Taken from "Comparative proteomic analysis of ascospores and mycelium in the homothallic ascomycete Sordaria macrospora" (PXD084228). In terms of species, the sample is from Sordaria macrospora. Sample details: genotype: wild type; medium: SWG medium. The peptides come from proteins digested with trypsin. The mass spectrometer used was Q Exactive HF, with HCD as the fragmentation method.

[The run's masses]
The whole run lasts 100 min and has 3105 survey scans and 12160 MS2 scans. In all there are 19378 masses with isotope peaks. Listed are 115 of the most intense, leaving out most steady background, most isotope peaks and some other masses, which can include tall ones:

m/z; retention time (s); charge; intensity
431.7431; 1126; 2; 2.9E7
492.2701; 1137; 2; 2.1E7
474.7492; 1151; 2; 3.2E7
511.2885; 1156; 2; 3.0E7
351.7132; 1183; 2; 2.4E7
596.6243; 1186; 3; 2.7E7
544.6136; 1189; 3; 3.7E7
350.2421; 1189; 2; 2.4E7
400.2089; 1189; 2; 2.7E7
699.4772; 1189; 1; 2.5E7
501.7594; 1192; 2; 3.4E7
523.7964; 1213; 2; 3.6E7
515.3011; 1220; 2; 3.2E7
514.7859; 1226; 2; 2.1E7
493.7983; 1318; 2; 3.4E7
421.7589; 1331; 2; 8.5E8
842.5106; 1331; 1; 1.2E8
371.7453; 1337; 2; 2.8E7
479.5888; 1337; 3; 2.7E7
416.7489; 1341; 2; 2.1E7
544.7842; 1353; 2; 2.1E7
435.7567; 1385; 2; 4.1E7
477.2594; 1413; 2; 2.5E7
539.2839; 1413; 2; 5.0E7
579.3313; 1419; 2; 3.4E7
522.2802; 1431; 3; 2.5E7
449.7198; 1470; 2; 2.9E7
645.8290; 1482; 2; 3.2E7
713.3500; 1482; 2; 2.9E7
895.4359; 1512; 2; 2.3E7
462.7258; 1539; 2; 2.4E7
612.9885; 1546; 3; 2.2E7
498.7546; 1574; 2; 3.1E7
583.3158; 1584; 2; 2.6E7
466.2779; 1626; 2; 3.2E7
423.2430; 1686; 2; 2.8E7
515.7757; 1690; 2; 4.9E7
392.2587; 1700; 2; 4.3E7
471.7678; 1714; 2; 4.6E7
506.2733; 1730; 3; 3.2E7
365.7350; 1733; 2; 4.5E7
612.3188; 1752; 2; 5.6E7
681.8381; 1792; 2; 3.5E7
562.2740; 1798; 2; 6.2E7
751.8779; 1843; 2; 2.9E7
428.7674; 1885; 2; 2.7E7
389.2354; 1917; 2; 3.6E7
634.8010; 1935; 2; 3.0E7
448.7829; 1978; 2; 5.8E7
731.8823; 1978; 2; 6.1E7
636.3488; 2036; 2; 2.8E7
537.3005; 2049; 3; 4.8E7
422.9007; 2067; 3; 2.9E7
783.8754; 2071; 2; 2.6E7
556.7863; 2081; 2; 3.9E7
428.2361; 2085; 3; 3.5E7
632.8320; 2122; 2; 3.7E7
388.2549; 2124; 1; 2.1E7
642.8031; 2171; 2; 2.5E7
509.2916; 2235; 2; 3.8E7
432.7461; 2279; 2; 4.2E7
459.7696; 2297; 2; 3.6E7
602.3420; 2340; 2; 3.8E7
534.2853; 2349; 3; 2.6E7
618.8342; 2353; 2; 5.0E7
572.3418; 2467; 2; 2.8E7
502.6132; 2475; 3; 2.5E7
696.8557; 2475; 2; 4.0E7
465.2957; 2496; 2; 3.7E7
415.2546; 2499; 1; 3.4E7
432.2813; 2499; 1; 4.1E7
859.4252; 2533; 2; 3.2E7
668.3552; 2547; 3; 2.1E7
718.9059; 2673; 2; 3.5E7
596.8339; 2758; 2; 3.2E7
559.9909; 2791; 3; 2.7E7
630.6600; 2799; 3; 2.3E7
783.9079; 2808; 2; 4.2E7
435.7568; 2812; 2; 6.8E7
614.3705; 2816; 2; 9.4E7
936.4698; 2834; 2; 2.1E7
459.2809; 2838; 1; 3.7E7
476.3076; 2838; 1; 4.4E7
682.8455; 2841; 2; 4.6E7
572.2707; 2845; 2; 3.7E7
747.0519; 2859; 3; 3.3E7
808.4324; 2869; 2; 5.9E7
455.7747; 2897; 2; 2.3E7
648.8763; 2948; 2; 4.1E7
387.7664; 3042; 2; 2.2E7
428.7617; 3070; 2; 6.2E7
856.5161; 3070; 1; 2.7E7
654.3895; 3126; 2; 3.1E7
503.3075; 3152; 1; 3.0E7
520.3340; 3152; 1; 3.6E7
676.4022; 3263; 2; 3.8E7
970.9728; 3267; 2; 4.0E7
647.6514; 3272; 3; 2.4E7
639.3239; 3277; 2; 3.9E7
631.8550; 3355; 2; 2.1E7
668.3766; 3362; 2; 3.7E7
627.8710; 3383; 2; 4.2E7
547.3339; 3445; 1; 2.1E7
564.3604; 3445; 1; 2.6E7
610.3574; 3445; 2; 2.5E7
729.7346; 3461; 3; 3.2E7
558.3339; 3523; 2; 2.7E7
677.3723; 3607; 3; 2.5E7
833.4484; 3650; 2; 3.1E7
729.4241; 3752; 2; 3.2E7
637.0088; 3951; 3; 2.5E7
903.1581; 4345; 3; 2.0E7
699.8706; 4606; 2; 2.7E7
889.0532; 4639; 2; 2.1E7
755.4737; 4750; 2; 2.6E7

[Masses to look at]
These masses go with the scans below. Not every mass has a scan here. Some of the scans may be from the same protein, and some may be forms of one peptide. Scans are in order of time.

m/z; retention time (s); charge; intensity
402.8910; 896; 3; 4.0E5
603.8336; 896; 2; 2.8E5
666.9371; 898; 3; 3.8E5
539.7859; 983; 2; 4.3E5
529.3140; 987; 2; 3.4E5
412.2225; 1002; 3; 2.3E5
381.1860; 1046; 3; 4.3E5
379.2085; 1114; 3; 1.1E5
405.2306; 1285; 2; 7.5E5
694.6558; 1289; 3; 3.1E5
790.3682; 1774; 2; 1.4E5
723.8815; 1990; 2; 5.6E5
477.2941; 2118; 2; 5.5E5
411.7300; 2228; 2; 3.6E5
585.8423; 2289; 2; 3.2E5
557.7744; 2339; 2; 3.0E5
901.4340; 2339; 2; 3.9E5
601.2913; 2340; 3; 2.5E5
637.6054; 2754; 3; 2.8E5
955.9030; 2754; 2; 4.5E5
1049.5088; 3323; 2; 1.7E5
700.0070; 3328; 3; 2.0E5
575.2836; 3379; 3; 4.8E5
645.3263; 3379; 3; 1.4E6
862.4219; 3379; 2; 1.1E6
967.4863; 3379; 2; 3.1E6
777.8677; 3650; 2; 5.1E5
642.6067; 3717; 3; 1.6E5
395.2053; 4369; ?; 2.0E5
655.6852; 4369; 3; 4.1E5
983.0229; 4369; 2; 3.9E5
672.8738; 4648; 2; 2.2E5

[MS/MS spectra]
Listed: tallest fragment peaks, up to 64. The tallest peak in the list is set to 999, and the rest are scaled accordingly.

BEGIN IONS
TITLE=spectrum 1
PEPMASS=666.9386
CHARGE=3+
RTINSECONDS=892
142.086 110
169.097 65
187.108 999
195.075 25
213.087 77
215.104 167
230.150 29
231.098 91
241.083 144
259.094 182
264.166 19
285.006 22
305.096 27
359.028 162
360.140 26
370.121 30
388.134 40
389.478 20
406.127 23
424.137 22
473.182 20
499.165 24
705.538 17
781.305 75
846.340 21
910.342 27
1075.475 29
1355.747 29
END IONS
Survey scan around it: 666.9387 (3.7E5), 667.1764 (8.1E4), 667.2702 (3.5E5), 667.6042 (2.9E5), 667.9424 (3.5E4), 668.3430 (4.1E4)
Peptide: DVEEEEETKEGGDKM(ox)EE
Conf.: highly likely
From: Uncharacterized protein (SMACR_05977, A0A8S8ZUR8)
Peak labels: 187.108 (a2); 213.087 (ET-H2O internal); 215.104 (b2); 230.150 (TK internal); 231.098 (ET internal); 259.094 (y2-H2O); 360.140 (y3-CH4SO); 370.121 (EEE-H2O internal); 388.134 (EEE internal); 406.127 (y3-H2O); 424.137 (y3); 473.182 (b4); 781.305 (y7); 846.340 (y8-CH4SO); 910.342 (y8)

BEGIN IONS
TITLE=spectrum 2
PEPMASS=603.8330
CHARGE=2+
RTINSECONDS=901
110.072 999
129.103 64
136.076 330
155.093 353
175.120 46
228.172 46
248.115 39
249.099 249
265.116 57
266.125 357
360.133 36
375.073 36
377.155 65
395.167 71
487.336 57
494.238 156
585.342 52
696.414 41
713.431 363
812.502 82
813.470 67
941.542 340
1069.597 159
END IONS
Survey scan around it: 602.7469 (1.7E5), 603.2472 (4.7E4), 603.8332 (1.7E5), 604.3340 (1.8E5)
Peptide: HQEVPEALRK
Conf.: almost certain
From: Uncharacterized protein (SMACR_05977, A0A8S8ZUR8)
Peak labels: 110.072 (imm H); 129.103 (y1-H2O); 248.115 (b2-H2O); 249.099 (b2-NH3); 266.125 (b2); 377.155 (b3-H2O); 395.167 (b3); 487.336 (y4); 494.238 (b4); 696.414 (y6-NH3); 713.431 (y6); 812.502 (y7); 941.542 (y8); 1069.597 (y9)

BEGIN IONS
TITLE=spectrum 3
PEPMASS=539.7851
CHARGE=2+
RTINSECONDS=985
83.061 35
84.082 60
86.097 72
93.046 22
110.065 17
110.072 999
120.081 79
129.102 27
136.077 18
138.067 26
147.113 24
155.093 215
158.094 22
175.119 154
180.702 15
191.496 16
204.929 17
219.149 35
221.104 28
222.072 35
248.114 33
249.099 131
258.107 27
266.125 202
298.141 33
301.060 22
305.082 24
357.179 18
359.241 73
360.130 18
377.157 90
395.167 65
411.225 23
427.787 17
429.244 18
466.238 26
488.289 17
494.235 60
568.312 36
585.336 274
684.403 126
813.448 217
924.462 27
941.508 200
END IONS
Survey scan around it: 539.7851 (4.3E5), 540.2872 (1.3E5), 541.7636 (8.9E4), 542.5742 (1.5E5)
Relative to scan 2, this peptide measures about 128.10 Da lighter. Shared peaks include that scan's b2, b3 and b4. Shifted by that mass: scan 2's y4 to 359.241 (y3 here), y6 to 585.336 (y5 here), y7 to 684.403 (y6 here), y8 to 813.448 (y7 here), y9 to 941.508 (y8 here).
Peptide: HQEVPEALR
Conf.: almost certain
From: Uncharacterized protein (SMACR_05977, A0A8S8ZUR8)
Peak labels: 86.097 (imm L/I); 110.072 (imm H); 158.094 (y1-NH3); 175.119 (y1); 248.114 (b2-H2O); 249.099 (b2-NH3); 258.107 (QE internal); 266.125 (b2); 298.141 (PEA internal); 357.179 (QEV internal); 359.241 (y3); 377.157 (b3-H2O); 395.167 (b3); 411.225 (PEAL internal); 466.238 (a4); 494.235 (b4); 568.312 (y5-NH3); 585.336 (y5); 684.403 (y6); 813.448 (y7); 941.508 (y8)

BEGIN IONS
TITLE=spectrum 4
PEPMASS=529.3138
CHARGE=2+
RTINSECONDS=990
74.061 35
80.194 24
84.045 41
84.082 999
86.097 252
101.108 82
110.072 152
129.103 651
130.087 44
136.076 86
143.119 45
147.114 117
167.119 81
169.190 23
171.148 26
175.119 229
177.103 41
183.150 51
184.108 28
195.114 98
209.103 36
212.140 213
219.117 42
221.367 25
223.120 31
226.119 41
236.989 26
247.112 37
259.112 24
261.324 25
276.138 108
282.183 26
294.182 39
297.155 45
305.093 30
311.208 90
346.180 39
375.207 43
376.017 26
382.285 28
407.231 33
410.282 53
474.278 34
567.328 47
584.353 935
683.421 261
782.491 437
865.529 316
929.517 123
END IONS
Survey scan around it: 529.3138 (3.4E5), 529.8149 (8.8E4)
Peptide: KM(ox)VVPQALR
Conf.: almost certain
From: 60S ribosomal protein L16 (SMACR_03924, A0A8S9A469)
Peak labels: 84.045 (imm Q-NH3); 84.082 (imm K-NH3); 86.097 (imm L/I); 101.108 (a1); 175.119 (y1); 212.140 (b2-CH4SO); 219.117 (M(ox)V-CO internal); 226.119 (PQ internal); 247.112 (M(ox)V internal); 259.112 (b2-NH3); 276.138 (b2); 297.155 (PQA internal); 311.208 (b3-CH4SO); 346.180 (M(ox)VV internal); 375.207 (b3); 474.278 (b4); 567.328 (y5-NH3); 584.353 (y5); 683.421 (y6); 782.491 (y7); 865.529 (y8-CH4SO)

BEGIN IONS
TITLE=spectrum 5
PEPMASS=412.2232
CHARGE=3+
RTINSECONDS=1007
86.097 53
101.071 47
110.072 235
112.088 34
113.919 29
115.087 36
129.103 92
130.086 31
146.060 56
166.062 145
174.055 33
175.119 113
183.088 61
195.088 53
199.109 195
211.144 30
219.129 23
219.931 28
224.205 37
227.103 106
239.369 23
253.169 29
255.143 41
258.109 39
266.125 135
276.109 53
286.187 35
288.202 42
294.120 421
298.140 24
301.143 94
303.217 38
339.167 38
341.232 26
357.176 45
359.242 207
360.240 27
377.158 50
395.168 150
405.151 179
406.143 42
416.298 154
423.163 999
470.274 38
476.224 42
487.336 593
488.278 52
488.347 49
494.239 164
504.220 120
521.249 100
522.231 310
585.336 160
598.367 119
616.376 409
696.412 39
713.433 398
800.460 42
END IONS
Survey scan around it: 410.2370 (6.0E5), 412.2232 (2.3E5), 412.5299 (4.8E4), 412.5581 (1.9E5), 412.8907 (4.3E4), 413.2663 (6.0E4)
Relative to scan 2, this peptide measures about 28.00 Da heavier. Recurring here: that scan's y4 and y6. Moved by the same mass: that scan's b2 to 294.120, b3 to 423.163, b4 to 522.231.
Peptide: (fo)-HQEVPEALRK
Conf.: highly likely
From: Uncharacterized protein (SMACR_05977, A0A8S8ZUR8)
Peak labels: 86.097 (imm L/I); 101.071 (imm Q); 110.072 (imm H); 112.088 (imm R-NH3); 129.103 (y1-H2O); 130.086 (y1-NH3); 166.062 (b1); 199.109 (PE-CO internal); 227.103 (PE internal); 258.109 (QE internal); 266.125 (a2); 276.109 (b2-H2O); 286.187 (y2-NH3); 294.120 (b2); 298.140 (PEA internal); 301.143 (b5-H2O++); 303.217 (y2); 339.167 (QEV-H2O internal); 341.232 (ALR internal); 357.176 (QEV internal); 395.168 (a3); 405.151 (b3-H2O); 416.298 (y3); 423.163 (b3); 470.274 (EALR internal); 487.336 (y4); 494.239 (a4); 504.220 (b4-H2O); 522.231 (b4); 598.367 (y5-H2O); 616.376 (y5); 696.412 (y6-NH3); 713.433 (y6)

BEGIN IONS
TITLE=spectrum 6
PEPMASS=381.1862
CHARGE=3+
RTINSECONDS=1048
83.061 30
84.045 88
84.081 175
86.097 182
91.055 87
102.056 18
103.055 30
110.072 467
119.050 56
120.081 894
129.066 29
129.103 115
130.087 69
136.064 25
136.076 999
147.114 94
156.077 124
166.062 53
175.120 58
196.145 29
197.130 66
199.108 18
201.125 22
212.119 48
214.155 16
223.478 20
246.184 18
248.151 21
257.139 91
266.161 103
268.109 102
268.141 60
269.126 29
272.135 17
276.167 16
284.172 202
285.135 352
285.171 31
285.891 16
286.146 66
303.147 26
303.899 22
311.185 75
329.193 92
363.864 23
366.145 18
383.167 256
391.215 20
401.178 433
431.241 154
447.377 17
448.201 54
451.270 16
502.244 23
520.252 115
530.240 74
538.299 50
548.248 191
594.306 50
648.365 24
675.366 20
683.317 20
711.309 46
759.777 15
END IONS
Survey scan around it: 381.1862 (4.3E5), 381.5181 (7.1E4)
Peptide: ERDFYFHK
Conf.: almost certain
From: EB1 C-terminal domain-containing protein (SMACR_06655, A0A8S8ZU95)
Peak labels: 84.045 (imm E-H2O); 84.081 (imm K-NH3); 102.056 (a1); 110.072 (imm H); 120.081 (imm F); 129.103 (y1-H2O); 130.087 (y1-NH3); 136.076 (imm Y); 147.114 (y1); 257.139 (FH-CO internal); 266.161 (y2-H2O); 268.141 (b2-H2O); 269.126 (b2-NH3); 272.135 (RD internal); 284.172 (y2); 285.135 (FH internal); 383.167 (b3-H2O); 401.178 (b3); 431.241 (y3); 448.201 (YFH internal); 520.252 (a4); 530.240 (b4-H2O); 548.248 (b4); 594.306 (y4); 683.317 (a5); 711.309 (b5)

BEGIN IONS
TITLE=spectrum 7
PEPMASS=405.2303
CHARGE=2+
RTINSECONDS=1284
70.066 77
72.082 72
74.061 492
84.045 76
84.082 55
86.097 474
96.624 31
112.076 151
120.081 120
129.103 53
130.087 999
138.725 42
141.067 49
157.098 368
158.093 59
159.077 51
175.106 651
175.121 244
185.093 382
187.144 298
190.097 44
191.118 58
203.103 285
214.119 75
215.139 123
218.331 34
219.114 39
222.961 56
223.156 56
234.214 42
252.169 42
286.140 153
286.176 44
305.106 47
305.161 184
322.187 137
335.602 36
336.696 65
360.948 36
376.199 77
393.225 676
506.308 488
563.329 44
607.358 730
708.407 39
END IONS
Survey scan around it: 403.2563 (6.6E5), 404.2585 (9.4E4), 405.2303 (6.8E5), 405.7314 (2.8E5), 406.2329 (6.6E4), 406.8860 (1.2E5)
Peptide: TLTTAFR
Conf.: highly likely
From: Dolichyl-phosphate-mannose--protein mannosyltransferase (SMACR_02375, A0A8S8ZR10)
Peak labels: 74.061 (a1); 86.097 (imm L/I); 120.081 (imm F); 158.093 (y1-NH3); 175.121 (y1); 187.144 (a2); 215.139 (b2); 305.161 (y2-NH3); 322.187 (y2); 376.199 (y3-NH3); 393.225 (y3); 708.407 (y6)

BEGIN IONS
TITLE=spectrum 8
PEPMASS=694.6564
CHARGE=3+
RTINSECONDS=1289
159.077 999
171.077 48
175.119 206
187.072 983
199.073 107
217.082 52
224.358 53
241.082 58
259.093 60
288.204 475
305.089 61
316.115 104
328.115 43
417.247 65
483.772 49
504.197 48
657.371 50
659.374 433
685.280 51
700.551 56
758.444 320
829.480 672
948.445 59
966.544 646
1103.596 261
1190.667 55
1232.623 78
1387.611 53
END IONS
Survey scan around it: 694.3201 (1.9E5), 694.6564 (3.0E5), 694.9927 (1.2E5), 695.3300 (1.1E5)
Peptide: GEESSETEEHHAVLEELR selected as M+1
Conf.: almost certain
From: Glutaredoxin domain-containing protein (SMACR_00251, A0A8S9A1E9)
Peak labels: 159.077 (a2); 175.119 (y1); 187.072 (b2); 199.073 (ES-H2O internal); 217.082 (ES internal); 241.082 (EE-H2O internal); 259.093 (EE internal); 288.204 (y2); 316.115 (b3); 417.247 (y3); 483.772 (y8++); 659.374 (y5); 758.444 (y6); 829.480 (y7); 966.544 (y8); 1103.596 (y9)

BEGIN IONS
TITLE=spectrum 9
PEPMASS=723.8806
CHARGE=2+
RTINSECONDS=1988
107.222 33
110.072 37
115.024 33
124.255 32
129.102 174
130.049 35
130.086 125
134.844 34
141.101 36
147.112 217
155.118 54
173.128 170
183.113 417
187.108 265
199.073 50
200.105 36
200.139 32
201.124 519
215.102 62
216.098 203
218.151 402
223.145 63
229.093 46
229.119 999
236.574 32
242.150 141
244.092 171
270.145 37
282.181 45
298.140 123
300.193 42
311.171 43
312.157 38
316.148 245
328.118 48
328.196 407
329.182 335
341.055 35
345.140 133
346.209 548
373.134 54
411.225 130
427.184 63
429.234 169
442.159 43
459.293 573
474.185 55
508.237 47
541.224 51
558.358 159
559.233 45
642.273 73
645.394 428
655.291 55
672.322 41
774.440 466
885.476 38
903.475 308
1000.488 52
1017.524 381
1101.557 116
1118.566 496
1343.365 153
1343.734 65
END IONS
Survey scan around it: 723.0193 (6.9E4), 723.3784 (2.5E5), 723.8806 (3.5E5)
Peptide: LDVTNEESVIQAK selected as M+1
Conf.: almost certain
From: NAD(P)-binding protein (SMACR_00523, A0A8S9A0N0)
Peak labels: 129.102 (y1-H2O); 130.086 (y1-NH3); 147.112 (y1); 187.108 (SV internal); 200.105 (QA internal); 200.139 (y2-H2O); 201.124 (a2); 215.102 (DV internal); 216.098 (TN internal); 218.151 (y2); 229.119 (b2); 242.150 (IQ internal); 244.092 (NE internal); 298.140 (DVT-H2O internal); 300.193 (a3); 316.148 (DVT internal); 328.196 (y3-H2O); 329.182 (y3-NH3); 345.140 (TNE internal); 346.209 (y3); 373.134 (NEE internal); 411.225 (b4-H2O); 429.234 (b4); 459.293 (y4); 474.185 (TNEE internal); 558.358 (y5); 645.394 (y6); 655.291 (b6-NH3); 672.322 (b6); 774.440 (y7); 885.476 (y8-H2O); 903.475 (y8); 1000.488 (y9-NH3); 1017.524 (y9); 1118.566 (y10)

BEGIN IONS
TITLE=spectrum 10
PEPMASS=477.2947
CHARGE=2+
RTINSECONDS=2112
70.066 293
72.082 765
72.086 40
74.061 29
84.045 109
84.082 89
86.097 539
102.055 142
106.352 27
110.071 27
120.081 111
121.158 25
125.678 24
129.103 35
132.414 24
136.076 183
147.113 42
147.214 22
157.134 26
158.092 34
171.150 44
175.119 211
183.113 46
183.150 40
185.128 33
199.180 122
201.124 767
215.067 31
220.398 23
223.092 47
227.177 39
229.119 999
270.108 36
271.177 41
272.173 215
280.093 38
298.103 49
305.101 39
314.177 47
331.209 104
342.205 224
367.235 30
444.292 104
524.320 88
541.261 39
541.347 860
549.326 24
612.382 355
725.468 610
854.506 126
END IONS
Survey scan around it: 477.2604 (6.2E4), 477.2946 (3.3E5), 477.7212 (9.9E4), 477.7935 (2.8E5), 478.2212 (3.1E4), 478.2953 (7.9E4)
Peptide: VELAPLGVR
Conf.: almost certain
From: NAD(P)-binding protein (SMACR_00523, A0A8S9A0N0)
Peak labels: 70.066 (imm P); 72.082 (imm V); 84.045 (imm E-H2O); 86.097 (imm L/I); 102.055 (imm E); 157.134 (LA-CO internal); 158.092 (y1-NH3); 175.119 (y1); 185.128 (LA internal); 201.124 (a2); 229.119 (b2); 271.177 (y5++); 331.209 (y3); 342.205 (b3); 367.235 (PLGV internal); 444.292 (y4); 524.320 (y5-NH3); 541.347 (y5); 612.382 (y6); 725.468 (y7); 854.506 (y8)

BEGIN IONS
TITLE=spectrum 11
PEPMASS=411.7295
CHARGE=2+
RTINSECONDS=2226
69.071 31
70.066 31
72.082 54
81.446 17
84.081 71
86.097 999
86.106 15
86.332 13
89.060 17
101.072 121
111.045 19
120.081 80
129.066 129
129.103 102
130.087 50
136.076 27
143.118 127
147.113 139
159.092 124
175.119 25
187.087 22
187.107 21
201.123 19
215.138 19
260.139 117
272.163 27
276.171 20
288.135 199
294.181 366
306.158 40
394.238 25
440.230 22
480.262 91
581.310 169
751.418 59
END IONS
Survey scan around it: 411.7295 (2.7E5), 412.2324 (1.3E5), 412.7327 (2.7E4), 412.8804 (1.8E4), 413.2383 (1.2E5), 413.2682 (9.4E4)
Peptide: AGITWFK
Conf.: almost certain
From: NAD(P)-binding protein (SMACR_00523, A0A8S9A0N0)
Peak labels: 84.081 (imm K-NH3); 86.097 (imm L/I); 101.072 (a2); 120.081 (imm F); 129.066 (b2); 129.103 (y1-H2O); 130.087 (y1-NH3); 147.113 (y1); 159.092 (imm W); 215.138 (IT internal); 260.139 (TW-CO internal); 272.163 (GIT internal); 276.171 (y2-H2O); 288.135 (TW internal); 294.181 (y2); 480.262 (y3); 581.310 (y4); 751.418 (y6)

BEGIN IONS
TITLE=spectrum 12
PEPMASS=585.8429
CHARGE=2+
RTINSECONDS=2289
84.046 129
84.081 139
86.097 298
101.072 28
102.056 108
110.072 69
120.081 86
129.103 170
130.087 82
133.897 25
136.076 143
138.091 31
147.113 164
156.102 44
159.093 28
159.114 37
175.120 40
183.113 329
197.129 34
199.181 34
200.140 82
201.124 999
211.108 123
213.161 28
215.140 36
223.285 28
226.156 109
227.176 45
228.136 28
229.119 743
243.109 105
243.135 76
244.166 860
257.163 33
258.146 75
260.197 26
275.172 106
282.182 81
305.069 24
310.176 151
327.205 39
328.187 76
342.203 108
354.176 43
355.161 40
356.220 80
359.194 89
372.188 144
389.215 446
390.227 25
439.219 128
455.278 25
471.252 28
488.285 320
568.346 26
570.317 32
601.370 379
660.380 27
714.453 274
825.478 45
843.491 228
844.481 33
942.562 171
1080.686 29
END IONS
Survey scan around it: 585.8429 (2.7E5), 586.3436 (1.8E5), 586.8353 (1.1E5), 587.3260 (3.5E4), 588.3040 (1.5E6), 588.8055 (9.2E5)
Peptide: EVVELLVNQK
Conf.: almost certain
From: Uncharacterized protein (SMACR_00483, A0A8S8ZWY2)
Peak labels: 84.046 (imm E-H2O); 84.081 (imm K-NH3); 86.097 (imm L/I); 101.072 (imm Q); 102.056 (a1); 129.103 (y1-H2O); 130.087 (y1-NH3); 147.113 (y1); 199.181 (LL-CO internal); 201.124 (a2); 211.108 (b2-H2O); 213.161 (LV internal); 215.140 (EL-CO internal); 227.176 (LL internal); 229.119 (b2); 243.109 (NQ internal); 243.135 (EL internal); 257.163 (y2-H2O); 258.146 (y2-NH3); 275.172 (y2); 310.176 (b3-H2O); 327.205 (LVN internal); 328.187 (b3); 342.203 (VEL internal); 356.220 (ELL internal); 372.188 (y3-NH3); 389.215 (y3); 439.219 (b4-H2O); 471.252 (y4-NH3); 488.285 (y4); 570.317 (b5); 601.370 (y5); 714.453 (y6); 825.478 (y7-H2O); 843.491 (y7); 942.562 (y8)

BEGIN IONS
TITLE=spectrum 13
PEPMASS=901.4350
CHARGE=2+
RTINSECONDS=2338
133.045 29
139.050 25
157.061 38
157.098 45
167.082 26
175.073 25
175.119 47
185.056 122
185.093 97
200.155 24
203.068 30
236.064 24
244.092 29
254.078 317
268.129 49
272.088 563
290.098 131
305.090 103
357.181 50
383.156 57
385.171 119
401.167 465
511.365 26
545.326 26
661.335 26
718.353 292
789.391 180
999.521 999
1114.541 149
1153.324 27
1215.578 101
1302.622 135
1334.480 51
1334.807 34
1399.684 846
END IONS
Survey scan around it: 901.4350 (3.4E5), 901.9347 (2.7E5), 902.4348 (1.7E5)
Peptide: DSSLPSTDPLAGTNAAER
Conf.: almost certain
From: Chalcone isomerase domain-containing protein (SMACR_03921, A0A8S8ZZH1)
Peak labels: 157.098 (PS-CO internal); 167.082 (PS-H2O internal); 175.073 (a2); 175.119 (y1); 185.056 (b2-H2O); 185.093 (PS internal); 203.068 (b2); 272.088 (b3-H2O); 290.098 (b3); 357.181 (y3-H2O); 385.171 (b4-H2O); 401.167 (PSTD internal); 661.335 (y6); 718.353 (y7); 789.391 (y8); 999.521 (y10); 1114.541 (y11); 1215.578 (y12); 1302.622 (y13); 1399.684 (y14)

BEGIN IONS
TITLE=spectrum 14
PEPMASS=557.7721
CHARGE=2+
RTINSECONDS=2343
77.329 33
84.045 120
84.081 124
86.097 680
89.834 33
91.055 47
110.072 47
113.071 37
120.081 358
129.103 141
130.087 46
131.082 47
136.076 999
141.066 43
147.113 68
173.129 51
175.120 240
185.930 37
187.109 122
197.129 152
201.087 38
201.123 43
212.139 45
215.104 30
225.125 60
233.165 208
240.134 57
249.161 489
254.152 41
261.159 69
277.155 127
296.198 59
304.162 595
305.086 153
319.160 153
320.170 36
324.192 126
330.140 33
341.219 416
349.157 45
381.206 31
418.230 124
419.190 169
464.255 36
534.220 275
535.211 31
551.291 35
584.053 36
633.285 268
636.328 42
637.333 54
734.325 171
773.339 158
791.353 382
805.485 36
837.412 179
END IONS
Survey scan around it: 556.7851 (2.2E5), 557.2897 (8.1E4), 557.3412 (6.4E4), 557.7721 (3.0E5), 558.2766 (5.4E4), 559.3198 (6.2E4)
Peptide: (pyro)-QLVGTVDDER
Conf.: almost certain
From: Chalcone isomerase domain-containing protein (SMACR_03921, A0A8S8ZZH1)
Peak labels: 84.045 (a1); 86.097 (imm L/I); 173.129 (TV-CO internal); 175.120 (y1); 187.109 (VD-CO internal); 197.129 (a2); 201.123 (TV internal); 215.104 (VD internal); 225.125 (b2); 296.198 (a3); 304.162 (y2); 324.192 (b3); 381.206 (b4); 419.190 (y3); 464.255 (b5-H2O); 534.220 (y4); 633.285 (y5); 734.325 (y6); 773.339 (y7-H2O); 791.353 (y7)

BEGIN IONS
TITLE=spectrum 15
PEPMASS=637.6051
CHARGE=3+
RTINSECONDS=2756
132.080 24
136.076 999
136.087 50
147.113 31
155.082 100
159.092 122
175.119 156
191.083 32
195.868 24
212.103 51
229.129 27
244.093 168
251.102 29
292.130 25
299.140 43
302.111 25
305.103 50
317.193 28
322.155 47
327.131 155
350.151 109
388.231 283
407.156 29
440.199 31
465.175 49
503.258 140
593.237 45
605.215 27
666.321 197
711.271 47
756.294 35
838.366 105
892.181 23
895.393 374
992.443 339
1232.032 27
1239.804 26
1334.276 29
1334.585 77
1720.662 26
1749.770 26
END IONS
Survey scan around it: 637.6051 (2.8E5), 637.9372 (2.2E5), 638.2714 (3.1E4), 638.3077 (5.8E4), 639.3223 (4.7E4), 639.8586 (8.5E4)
Peptide: YWDQYYPGGDYDAAAR
Conf.: almost certain
From: EB1 C-terminal domain-containing protein (SMACR_06655, A0A8S8ZU95)
Peak labels: 136.076 (imm Y); 155.082 (PG internal); 159.092 (imm W); 175.119 (y1); 212.103 (PGG internal); 229.129 (y2-NH3); 244.093 (DQ internal); 292.130 (QY internal); 302.111 (WD internal); 317.193 (y3); 322.155 (a2); 327.131 (PGGD internal); 350.151 (b2); 388.231 (y4); 407.156 (DQY internal); 465.175 (b3); 503.258 (y5); 593.237 (b4); 666.321 (y6); 756.294 (b5); 838.366 (y8); 895.393 (y9); 992.443 (y10)

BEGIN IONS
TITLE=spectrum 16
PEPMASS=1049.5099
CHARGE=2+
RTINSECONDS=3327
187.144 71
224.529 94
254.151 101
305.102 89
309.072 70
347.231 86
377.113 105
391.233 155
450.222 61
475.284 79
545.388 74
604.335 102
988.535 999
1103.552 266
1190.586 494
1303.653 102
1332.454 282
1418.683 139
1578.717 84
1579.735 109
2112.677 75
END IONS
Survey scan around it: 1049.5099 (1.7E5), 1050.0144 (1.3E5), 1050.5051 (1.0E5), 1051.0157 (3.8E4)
Peptide: LTGFTC(cam)DLSDPSTVEQSLK
Conf.: almost certain
From: Uncharacterized protein (SMACR_03553, A0A8S9A2I8)
Peak labels: 187.144 (a2); 254.151 (b3-H2O); 347.231 (y3); 377.113 (TC(cam)D internal); 475.284 (y4); 604.335 (y5); 988.535 (y9); 1103.552 (y10); 1190.586 (y11); 1303.653 (y12); 1418.683 (y13); 1578.717 (y14)

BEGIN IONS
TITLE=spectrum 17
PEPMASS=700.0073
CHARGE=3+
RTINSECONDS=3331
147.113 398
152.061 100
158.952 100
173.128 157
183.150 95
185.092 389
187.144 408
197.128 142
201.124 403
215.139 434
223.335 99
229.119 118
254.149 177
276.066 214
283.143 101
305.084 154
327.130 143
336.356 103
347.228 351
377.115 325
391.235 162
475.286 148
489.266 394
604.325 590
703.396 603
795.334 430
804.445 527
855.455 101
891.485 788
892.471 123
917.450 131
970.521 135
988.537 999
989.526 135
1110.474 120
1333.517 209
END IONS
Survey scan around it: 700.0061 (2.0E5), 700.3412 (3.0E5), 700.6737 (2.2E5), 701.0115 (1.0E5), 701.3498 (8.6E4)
Same neutral mass as scan 16, at another charge and at about the same time. Shared peaks include scan 16's y3, y4, y5 and y9.
Peptide: LTGFTC(cam)DLSDPSTVEQSLK
Conf.: almost certain
From: Uncharacterized protein (SMACR_03553, A0A8S9A2I8)
Peak labels: 147.113 (y1); 173.128 (LS-CO internal); 185.092 (PS internal); 187.144 (a2); 197.128 (b2-H2O); 201.124 (LS internal); 215.139 (b2); 229.119 (DL internal); 254.149 (b3-H2O); 276.066 (C(cam)D internal); 347.228 (y3); 377.115 (TC(cam)D internal); 475.286 (y4); 604.325 (y5); 703.396 (y6); 795.334 (b7); 804.445 (y7); 891.485 (y8); 970.521 (y9-H2O); 988.537 (y9); 1110.474 (b10)

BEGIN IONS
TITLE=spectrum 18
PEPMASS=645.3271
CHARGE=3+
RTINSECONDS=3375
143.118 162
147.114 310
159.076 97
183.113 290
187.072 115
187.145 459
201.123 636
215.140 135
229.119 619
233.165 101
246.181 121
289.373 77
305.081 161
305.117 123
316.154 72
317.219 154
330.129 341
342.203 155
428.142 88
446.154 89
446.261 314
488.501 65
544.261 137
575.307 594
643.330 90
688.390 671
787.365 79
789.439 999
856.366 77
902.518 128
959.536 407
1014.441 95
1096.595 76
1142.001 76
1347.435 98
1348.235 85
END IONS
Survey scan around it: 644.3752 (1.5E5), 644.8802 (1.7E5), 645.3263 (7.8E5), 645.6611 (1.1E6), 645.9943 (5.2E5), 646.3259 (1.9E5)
Peptide: LDLSGDGESTGLTLEEAVK
Conf.: almost certain
From: Uncharacterized protein (SMACR_05977, A0A8S8ZUR8)
Peak labels: 147.114 (y1); 159.076 (TG internal); 187.072 (GE internal); 187.145 (LT-CO internal); 201.123 (a2); 215.140 (LT internal); 229.119 (b2); 246.181 (y2); 317.219 (y3); 330.129 (EEA internal); 342.203 (b3); 446.261 (y4); 575.307 (y5); 688.390 (y6); 789.439 (y7); 856.366 (b9-H2O); 902.518 (y8); 959.536 (y9); 1014.441 (b11-H2O)

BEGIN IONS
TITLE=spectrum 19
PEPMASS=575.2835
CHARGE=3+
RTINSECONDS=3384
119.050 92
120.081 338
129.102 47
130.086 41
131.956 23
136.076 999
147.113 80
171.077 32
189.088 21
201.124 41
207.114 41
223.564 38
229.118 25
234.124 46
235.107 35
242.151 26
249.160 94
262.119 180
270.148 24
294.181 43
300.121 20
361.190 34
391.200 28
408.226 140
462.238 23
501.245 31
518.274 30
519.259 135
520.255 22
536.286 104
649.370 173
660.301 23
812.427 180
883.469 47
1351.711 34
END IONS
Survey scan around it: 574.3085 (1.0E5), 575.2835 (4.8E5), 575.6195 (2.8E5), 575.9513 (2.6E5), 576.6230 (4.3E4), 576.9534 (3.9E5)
Peptide: FNVTSEYAYIQNFK
Conf.: almost certain
From: EB1 C-terminal domain-containing protein (SMACR_06655, A0A8S8ZU95)
Peak labels: 120.081 (imm F); 129.102 (y1-H2O); 130.086 (y1-NH3); 136.076 (imm Y); 147.113 (y1); 171.077 (TS-H2O internal); 189.088 (TS internal); 201.124 (VT internal); 207.114 (YA-CO internal); 234.124 (a2); 235.107 (YA internal); 242.151 (IQ internal); 262.119 (b2); 294.181 (y2); 361.190 (b3); 391.200 (y3-NH3); 408.226 (y3); 462.238 (b4); 518.274 (y4-H2O); 519.259 (y4-NH3); 536.286 (y4); 649.370 (y5); 660.301 (b6-H2O); 812.427 (y6); 883.469 (y7)

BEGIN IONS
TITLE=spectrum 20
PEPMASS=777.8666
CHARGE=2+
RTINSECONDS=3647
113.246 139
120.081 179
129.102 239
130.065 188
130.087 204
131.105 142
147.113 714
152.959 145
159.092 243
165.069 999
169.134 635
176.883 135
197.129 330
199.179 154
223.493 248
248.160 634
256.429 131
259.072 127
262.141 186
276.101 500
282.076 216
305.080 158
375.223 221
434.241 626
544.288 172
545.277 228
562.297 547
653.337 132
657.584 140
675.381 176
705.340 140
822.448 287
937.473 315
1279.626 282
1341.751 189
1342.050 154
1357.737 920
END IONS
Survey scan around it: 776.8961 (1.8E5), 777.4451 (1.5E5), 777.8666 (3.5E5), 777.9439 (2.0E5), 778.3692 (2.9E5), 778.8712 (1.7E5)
Peptide: M(ox)QDNLDFLQWTK
Conf.: almost certain
From: EB1 C-terminal domain-containing protein (SMACR_06655, A0A8S8ZU95)
Peak labels: 120.081 (imm F); 129.102 (y1-H2O); 130.087 (y1-NH3); 147.113 (y1); 159.092 (imm W); 248.160 (y2); 259.072 (b2-NH3); 276.101 (b2); 434.241 (y3); 544.288 (y4-H2O); 545.277 (y4-NH3); 562.297 (y4); 675.381 (y5); 822.448 (y6); 937.473 (y7); 1279.626 (y10)

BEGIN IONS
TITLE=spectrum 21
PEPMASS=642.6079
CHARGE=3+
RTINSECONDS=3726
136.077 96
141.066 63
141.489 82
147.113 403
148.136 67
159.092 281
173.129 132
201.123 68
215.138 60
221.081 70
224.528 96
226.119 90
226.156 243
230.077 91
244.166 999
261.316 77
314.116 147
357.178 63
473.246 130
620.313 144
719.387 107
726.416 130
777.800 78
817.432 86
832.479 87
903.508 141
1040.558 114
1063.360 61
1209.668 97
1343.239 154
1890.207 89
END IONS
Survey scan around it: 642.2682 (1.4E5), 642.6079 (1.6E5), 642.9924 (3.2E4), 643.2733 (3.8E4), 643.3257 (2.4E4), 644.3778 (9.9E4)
Peptide: no reliable match

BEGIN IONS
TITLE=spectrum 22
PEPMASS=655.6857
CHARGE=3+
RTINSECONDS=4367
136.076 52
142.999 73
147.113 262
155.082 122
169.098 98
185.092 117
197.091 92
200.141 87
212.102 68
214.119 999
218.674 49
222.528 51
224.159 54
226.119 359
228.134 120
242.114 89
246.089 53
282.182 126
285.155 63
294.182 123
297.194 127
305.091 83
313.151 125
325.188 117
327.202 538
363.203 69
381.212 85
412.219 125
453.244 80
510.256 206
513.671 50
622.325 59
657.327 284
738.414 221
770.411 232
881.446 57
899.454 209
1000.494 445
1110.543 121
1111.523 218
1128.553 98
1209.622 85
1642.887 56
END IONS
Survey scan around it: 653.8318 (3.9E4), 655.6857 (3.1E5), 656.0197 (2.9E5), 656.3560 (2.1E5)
Peptide: VNLVSPGAVQTELFESFK
Conf.: almost certain
From: Uncharacterized protein (SMACR_03553, A0A8S9A2I8)
Peak labels: 147.113 (y1); 155.082 (PG internal); 185.092 (SP internal); 197.091 (b2-NH3); 200.141 (NL-CO internal); 214.119 (b2); 226.119 (PGA internal); 228.134 (NL internal); 242.114 (SPG internal); 294.182 (y2); 313.151 (SPGA internal); 325.188 (PGAV internal); 327.202 (b3); 363.203 (y3-H2O); 381.212 (y3); 453.244 (PGAVQ internal); 510.256 (y4); 657.327 (y5); 738.414 (b8); 770.411 (y6); 881.446 (y7-H2O); 899.454 (y7); 1000.494 (y8); 1110.543 (y9-H2O); 1111.523 (y9-NH3); 1128.553 (y9); 1209.622 (y10-H2O)

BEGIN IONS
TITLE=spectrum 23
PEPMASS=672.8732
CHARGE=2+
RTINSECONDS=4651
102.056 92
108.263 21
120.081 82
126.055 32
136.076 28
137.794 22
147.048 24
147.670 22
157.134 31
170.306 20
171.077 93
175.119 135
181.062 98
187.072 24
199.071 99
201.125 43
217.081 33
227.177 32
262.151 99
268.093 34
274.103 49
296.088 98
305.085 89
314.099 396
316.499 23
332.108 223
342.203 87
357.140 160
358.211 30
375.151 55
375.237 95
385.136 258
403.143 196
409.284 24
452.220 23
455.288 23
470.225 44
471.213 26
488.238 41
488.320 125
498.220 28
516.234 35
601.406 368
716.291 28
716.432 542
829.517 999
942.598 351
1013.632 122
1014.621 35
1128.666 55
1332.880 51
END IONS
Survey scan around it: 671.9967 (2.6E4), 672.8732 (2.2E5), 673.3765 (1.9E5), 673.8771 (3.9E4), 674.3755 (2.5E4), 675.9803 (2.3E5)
Peptide: ESDAIIDLLLSR
Conf.: almost certain
From: Uncharacterized protein (SMACR_00483, A0A8S8ZWY2)
Peak labels: 102.056 (a1); 175.119 (y1); 187.072 (DA internal); 199.071 (b2-H2O); 201.125 (LS internal); 217.081 (b2); 227.177 (II internal); 262.151 (y2); 274.103 (SDA internal); 314.099 (b3-H2O); 332.108 (b3); 342.203 (IID internal); 358.211 (y3-NH3); 375.151 (a4); 375.237 (y3); 385.136 (b4-H2O); 403.143 (b4); 455.288 (IIDL internal); 488.238 (a5); 488.320 (y4); 498.220 (b5-H2O); 516.234 (b5); 601.406 (y5); 716.432 (y6); 829.517 (y7); 942.598 (y8); 1013.632 (y9); 1128.666 (y10)

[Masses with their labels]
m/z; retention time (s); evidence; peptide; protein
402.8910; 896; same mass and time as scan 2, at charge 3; HQEVPEALRK; Uncharacterized protein (A0A8S8ZUR8)
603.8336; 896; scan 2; HQEVPEALRK; Uncharacterized protein (A0A8S8ZUR8)
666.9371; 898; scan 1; DVEEEEETKEGGDKM(ox)EE; Uncharacterized protein (A0A8S8ZUR8)
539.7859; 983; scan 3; HQEVPEALR; Uncharacterized protein (A0A8S8ZUR8)
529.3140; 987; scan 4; KM(ox)VVPQALR; 60S ribosomal protein L16 (A0A8S9A469)
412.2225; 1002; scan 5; (fo)-HQEVPEALRK; Uncharacterized protein (A0A8S8ZUR8)
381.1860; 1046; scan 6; ERDFYFHK; EB1 C-terminal domain-containing protein (A0A8S8ZU95)
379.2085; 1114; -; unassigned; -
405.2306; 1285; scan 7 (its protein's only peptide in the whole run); TLTTAFR; Dolichyl-phosphate-mannose--protein mannosyltransferase (A0A8S8ZR10) (rests on one peptide)
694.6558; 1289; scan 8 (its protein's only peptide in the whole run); GEESSETEEHHAVLEELR selected as M+1; Glutaredoxin domain-containing protein (A0A8S9A1E9) (rests on one peptide)
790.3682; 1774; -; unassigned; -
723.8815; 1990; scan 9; LDVTNEESVIQAK selected as M+1; NAD(P)-binding protein (A0A8S9A0N0)
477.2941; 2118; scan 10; VELAPLGVR; NAD(P)-binding protein (A0A8S9A0N0)
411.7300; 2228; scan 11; AGITWFK; NAD(P)-binding protein (A0A8S9A0N0)
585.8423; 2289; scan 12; EVVELLVNQK; Uncharacterized protein (A0A8S8ZWY2)
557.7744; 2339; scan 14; (pyro)-QLVGTVDDER; Chalcone isomerase domain-containing protein (A0A8S8ZZH1)
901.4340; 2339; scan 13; DSSLPSTDPLAGTNAAER; Chalcone isomerase domain-containing protein (A0A8S8ZZH1)
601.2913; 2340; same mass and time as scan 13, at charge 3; DSSLPSTDPLAGTNAAER; Chalcone isomerase domain-containing protein (A0A8S8ZZH1)
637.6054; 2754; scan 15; YWDQYYPGGDYDAAAR; EB1 C-terminal domain-containing protein (A0A8S8ZU95)
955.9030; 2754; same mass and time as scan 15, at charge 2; YWDQYYPGGDYDAAAR; EB1 C-terminal domain-containing protein (A0A8S8ZU95)
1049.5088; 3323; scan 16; LTGFTC(cam)DLSDPSTVEQSLK; Uncharacterized protein (A0A8S9A2I8)
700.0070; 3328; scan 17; LTGFTC(cam)DLSDPSTVEQSLK; Uncharacterized protein (A0A8S9A2I8)
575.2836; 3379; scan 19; FNVTSEYAYIQNFK; EB1 C-terminal domain-containing protein (A0A8S8ZU95)
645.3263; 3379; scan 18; LDLSGDGESTGLTLEEAVK; Uncharacterized protein (A0A8S8ZUR8)
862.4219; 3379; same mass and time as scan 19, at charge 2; FNVTSEYAYIQNFK; EB1 C-terminal domain-containing protein (A0A8S8ZU95)
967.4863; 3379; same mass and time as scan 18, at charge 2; LDLSGDGESTGLTLEEAVK; Uncharacterized protein (A0A8S8ZUR8)
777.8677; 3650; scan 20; M(ox)QDNLDFLQWTK; EB1 C-terminal domain-containing protein (A0A8S8ZU95)
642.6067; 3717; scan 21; unassigned; -
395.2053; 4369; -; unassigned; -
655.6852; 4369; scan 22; VNLVSPGAVQTELFESFK; Uncharacterized protein (A0A8S9A2I8)
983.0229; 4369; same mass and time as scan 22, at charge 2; VNLVSPGAVQTELFESFK; Uncharacterized protein (A0A8S9A2I8)
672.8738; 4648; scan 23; ESDAIIDLLLSR; Uncharacterized protein (A0A8S8ZWY2)

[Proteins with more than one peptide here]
- Scans 1, 2, 3, 5 and 18: 4 peptides of Uncharacterized protein (SMACR_05977, A0A8S8ZUR8). These scans cover residues 126-144, 180-189 and 202-218 of its 218 residues.
- Scans 6, 15, 19 and 20: 4 peptides of EB1 C-terminal domain-containing protein (SMACR_06655, A0A8S8ZU95). These scans cover residues 6-19, 44-55, 57-72 and 141-148 of its 204 residues.
- Scans 9, 10 and 11: 3 peptides of NAD(P)-binding protein (SMACR_00523, A0A8S9A0N0). These scans cover residues 83-102 and 199-207 of its 323 residues.
- Scans 12 and 23: 2 peptides of Uncharacterized protein (SMACR_00483, A0A8S8ZWY2). These scans cover residues 52-61 and 84-95 of its 239 residues.
- Scans 13 and 14: 2 peptides of Chalcone isomerase domain-containing protein (SMACR_03921, A0A8S8ZZH1). These scans cover residues 98-115 and 338-347 of its 391 residues.
- Scans 16, 17 and 22: 2 peptides of Uncharacterized protein (SMACR_03553, A0A8S9A2I8). These scans cover residues 98-116 and 228-245 of its 301 residues.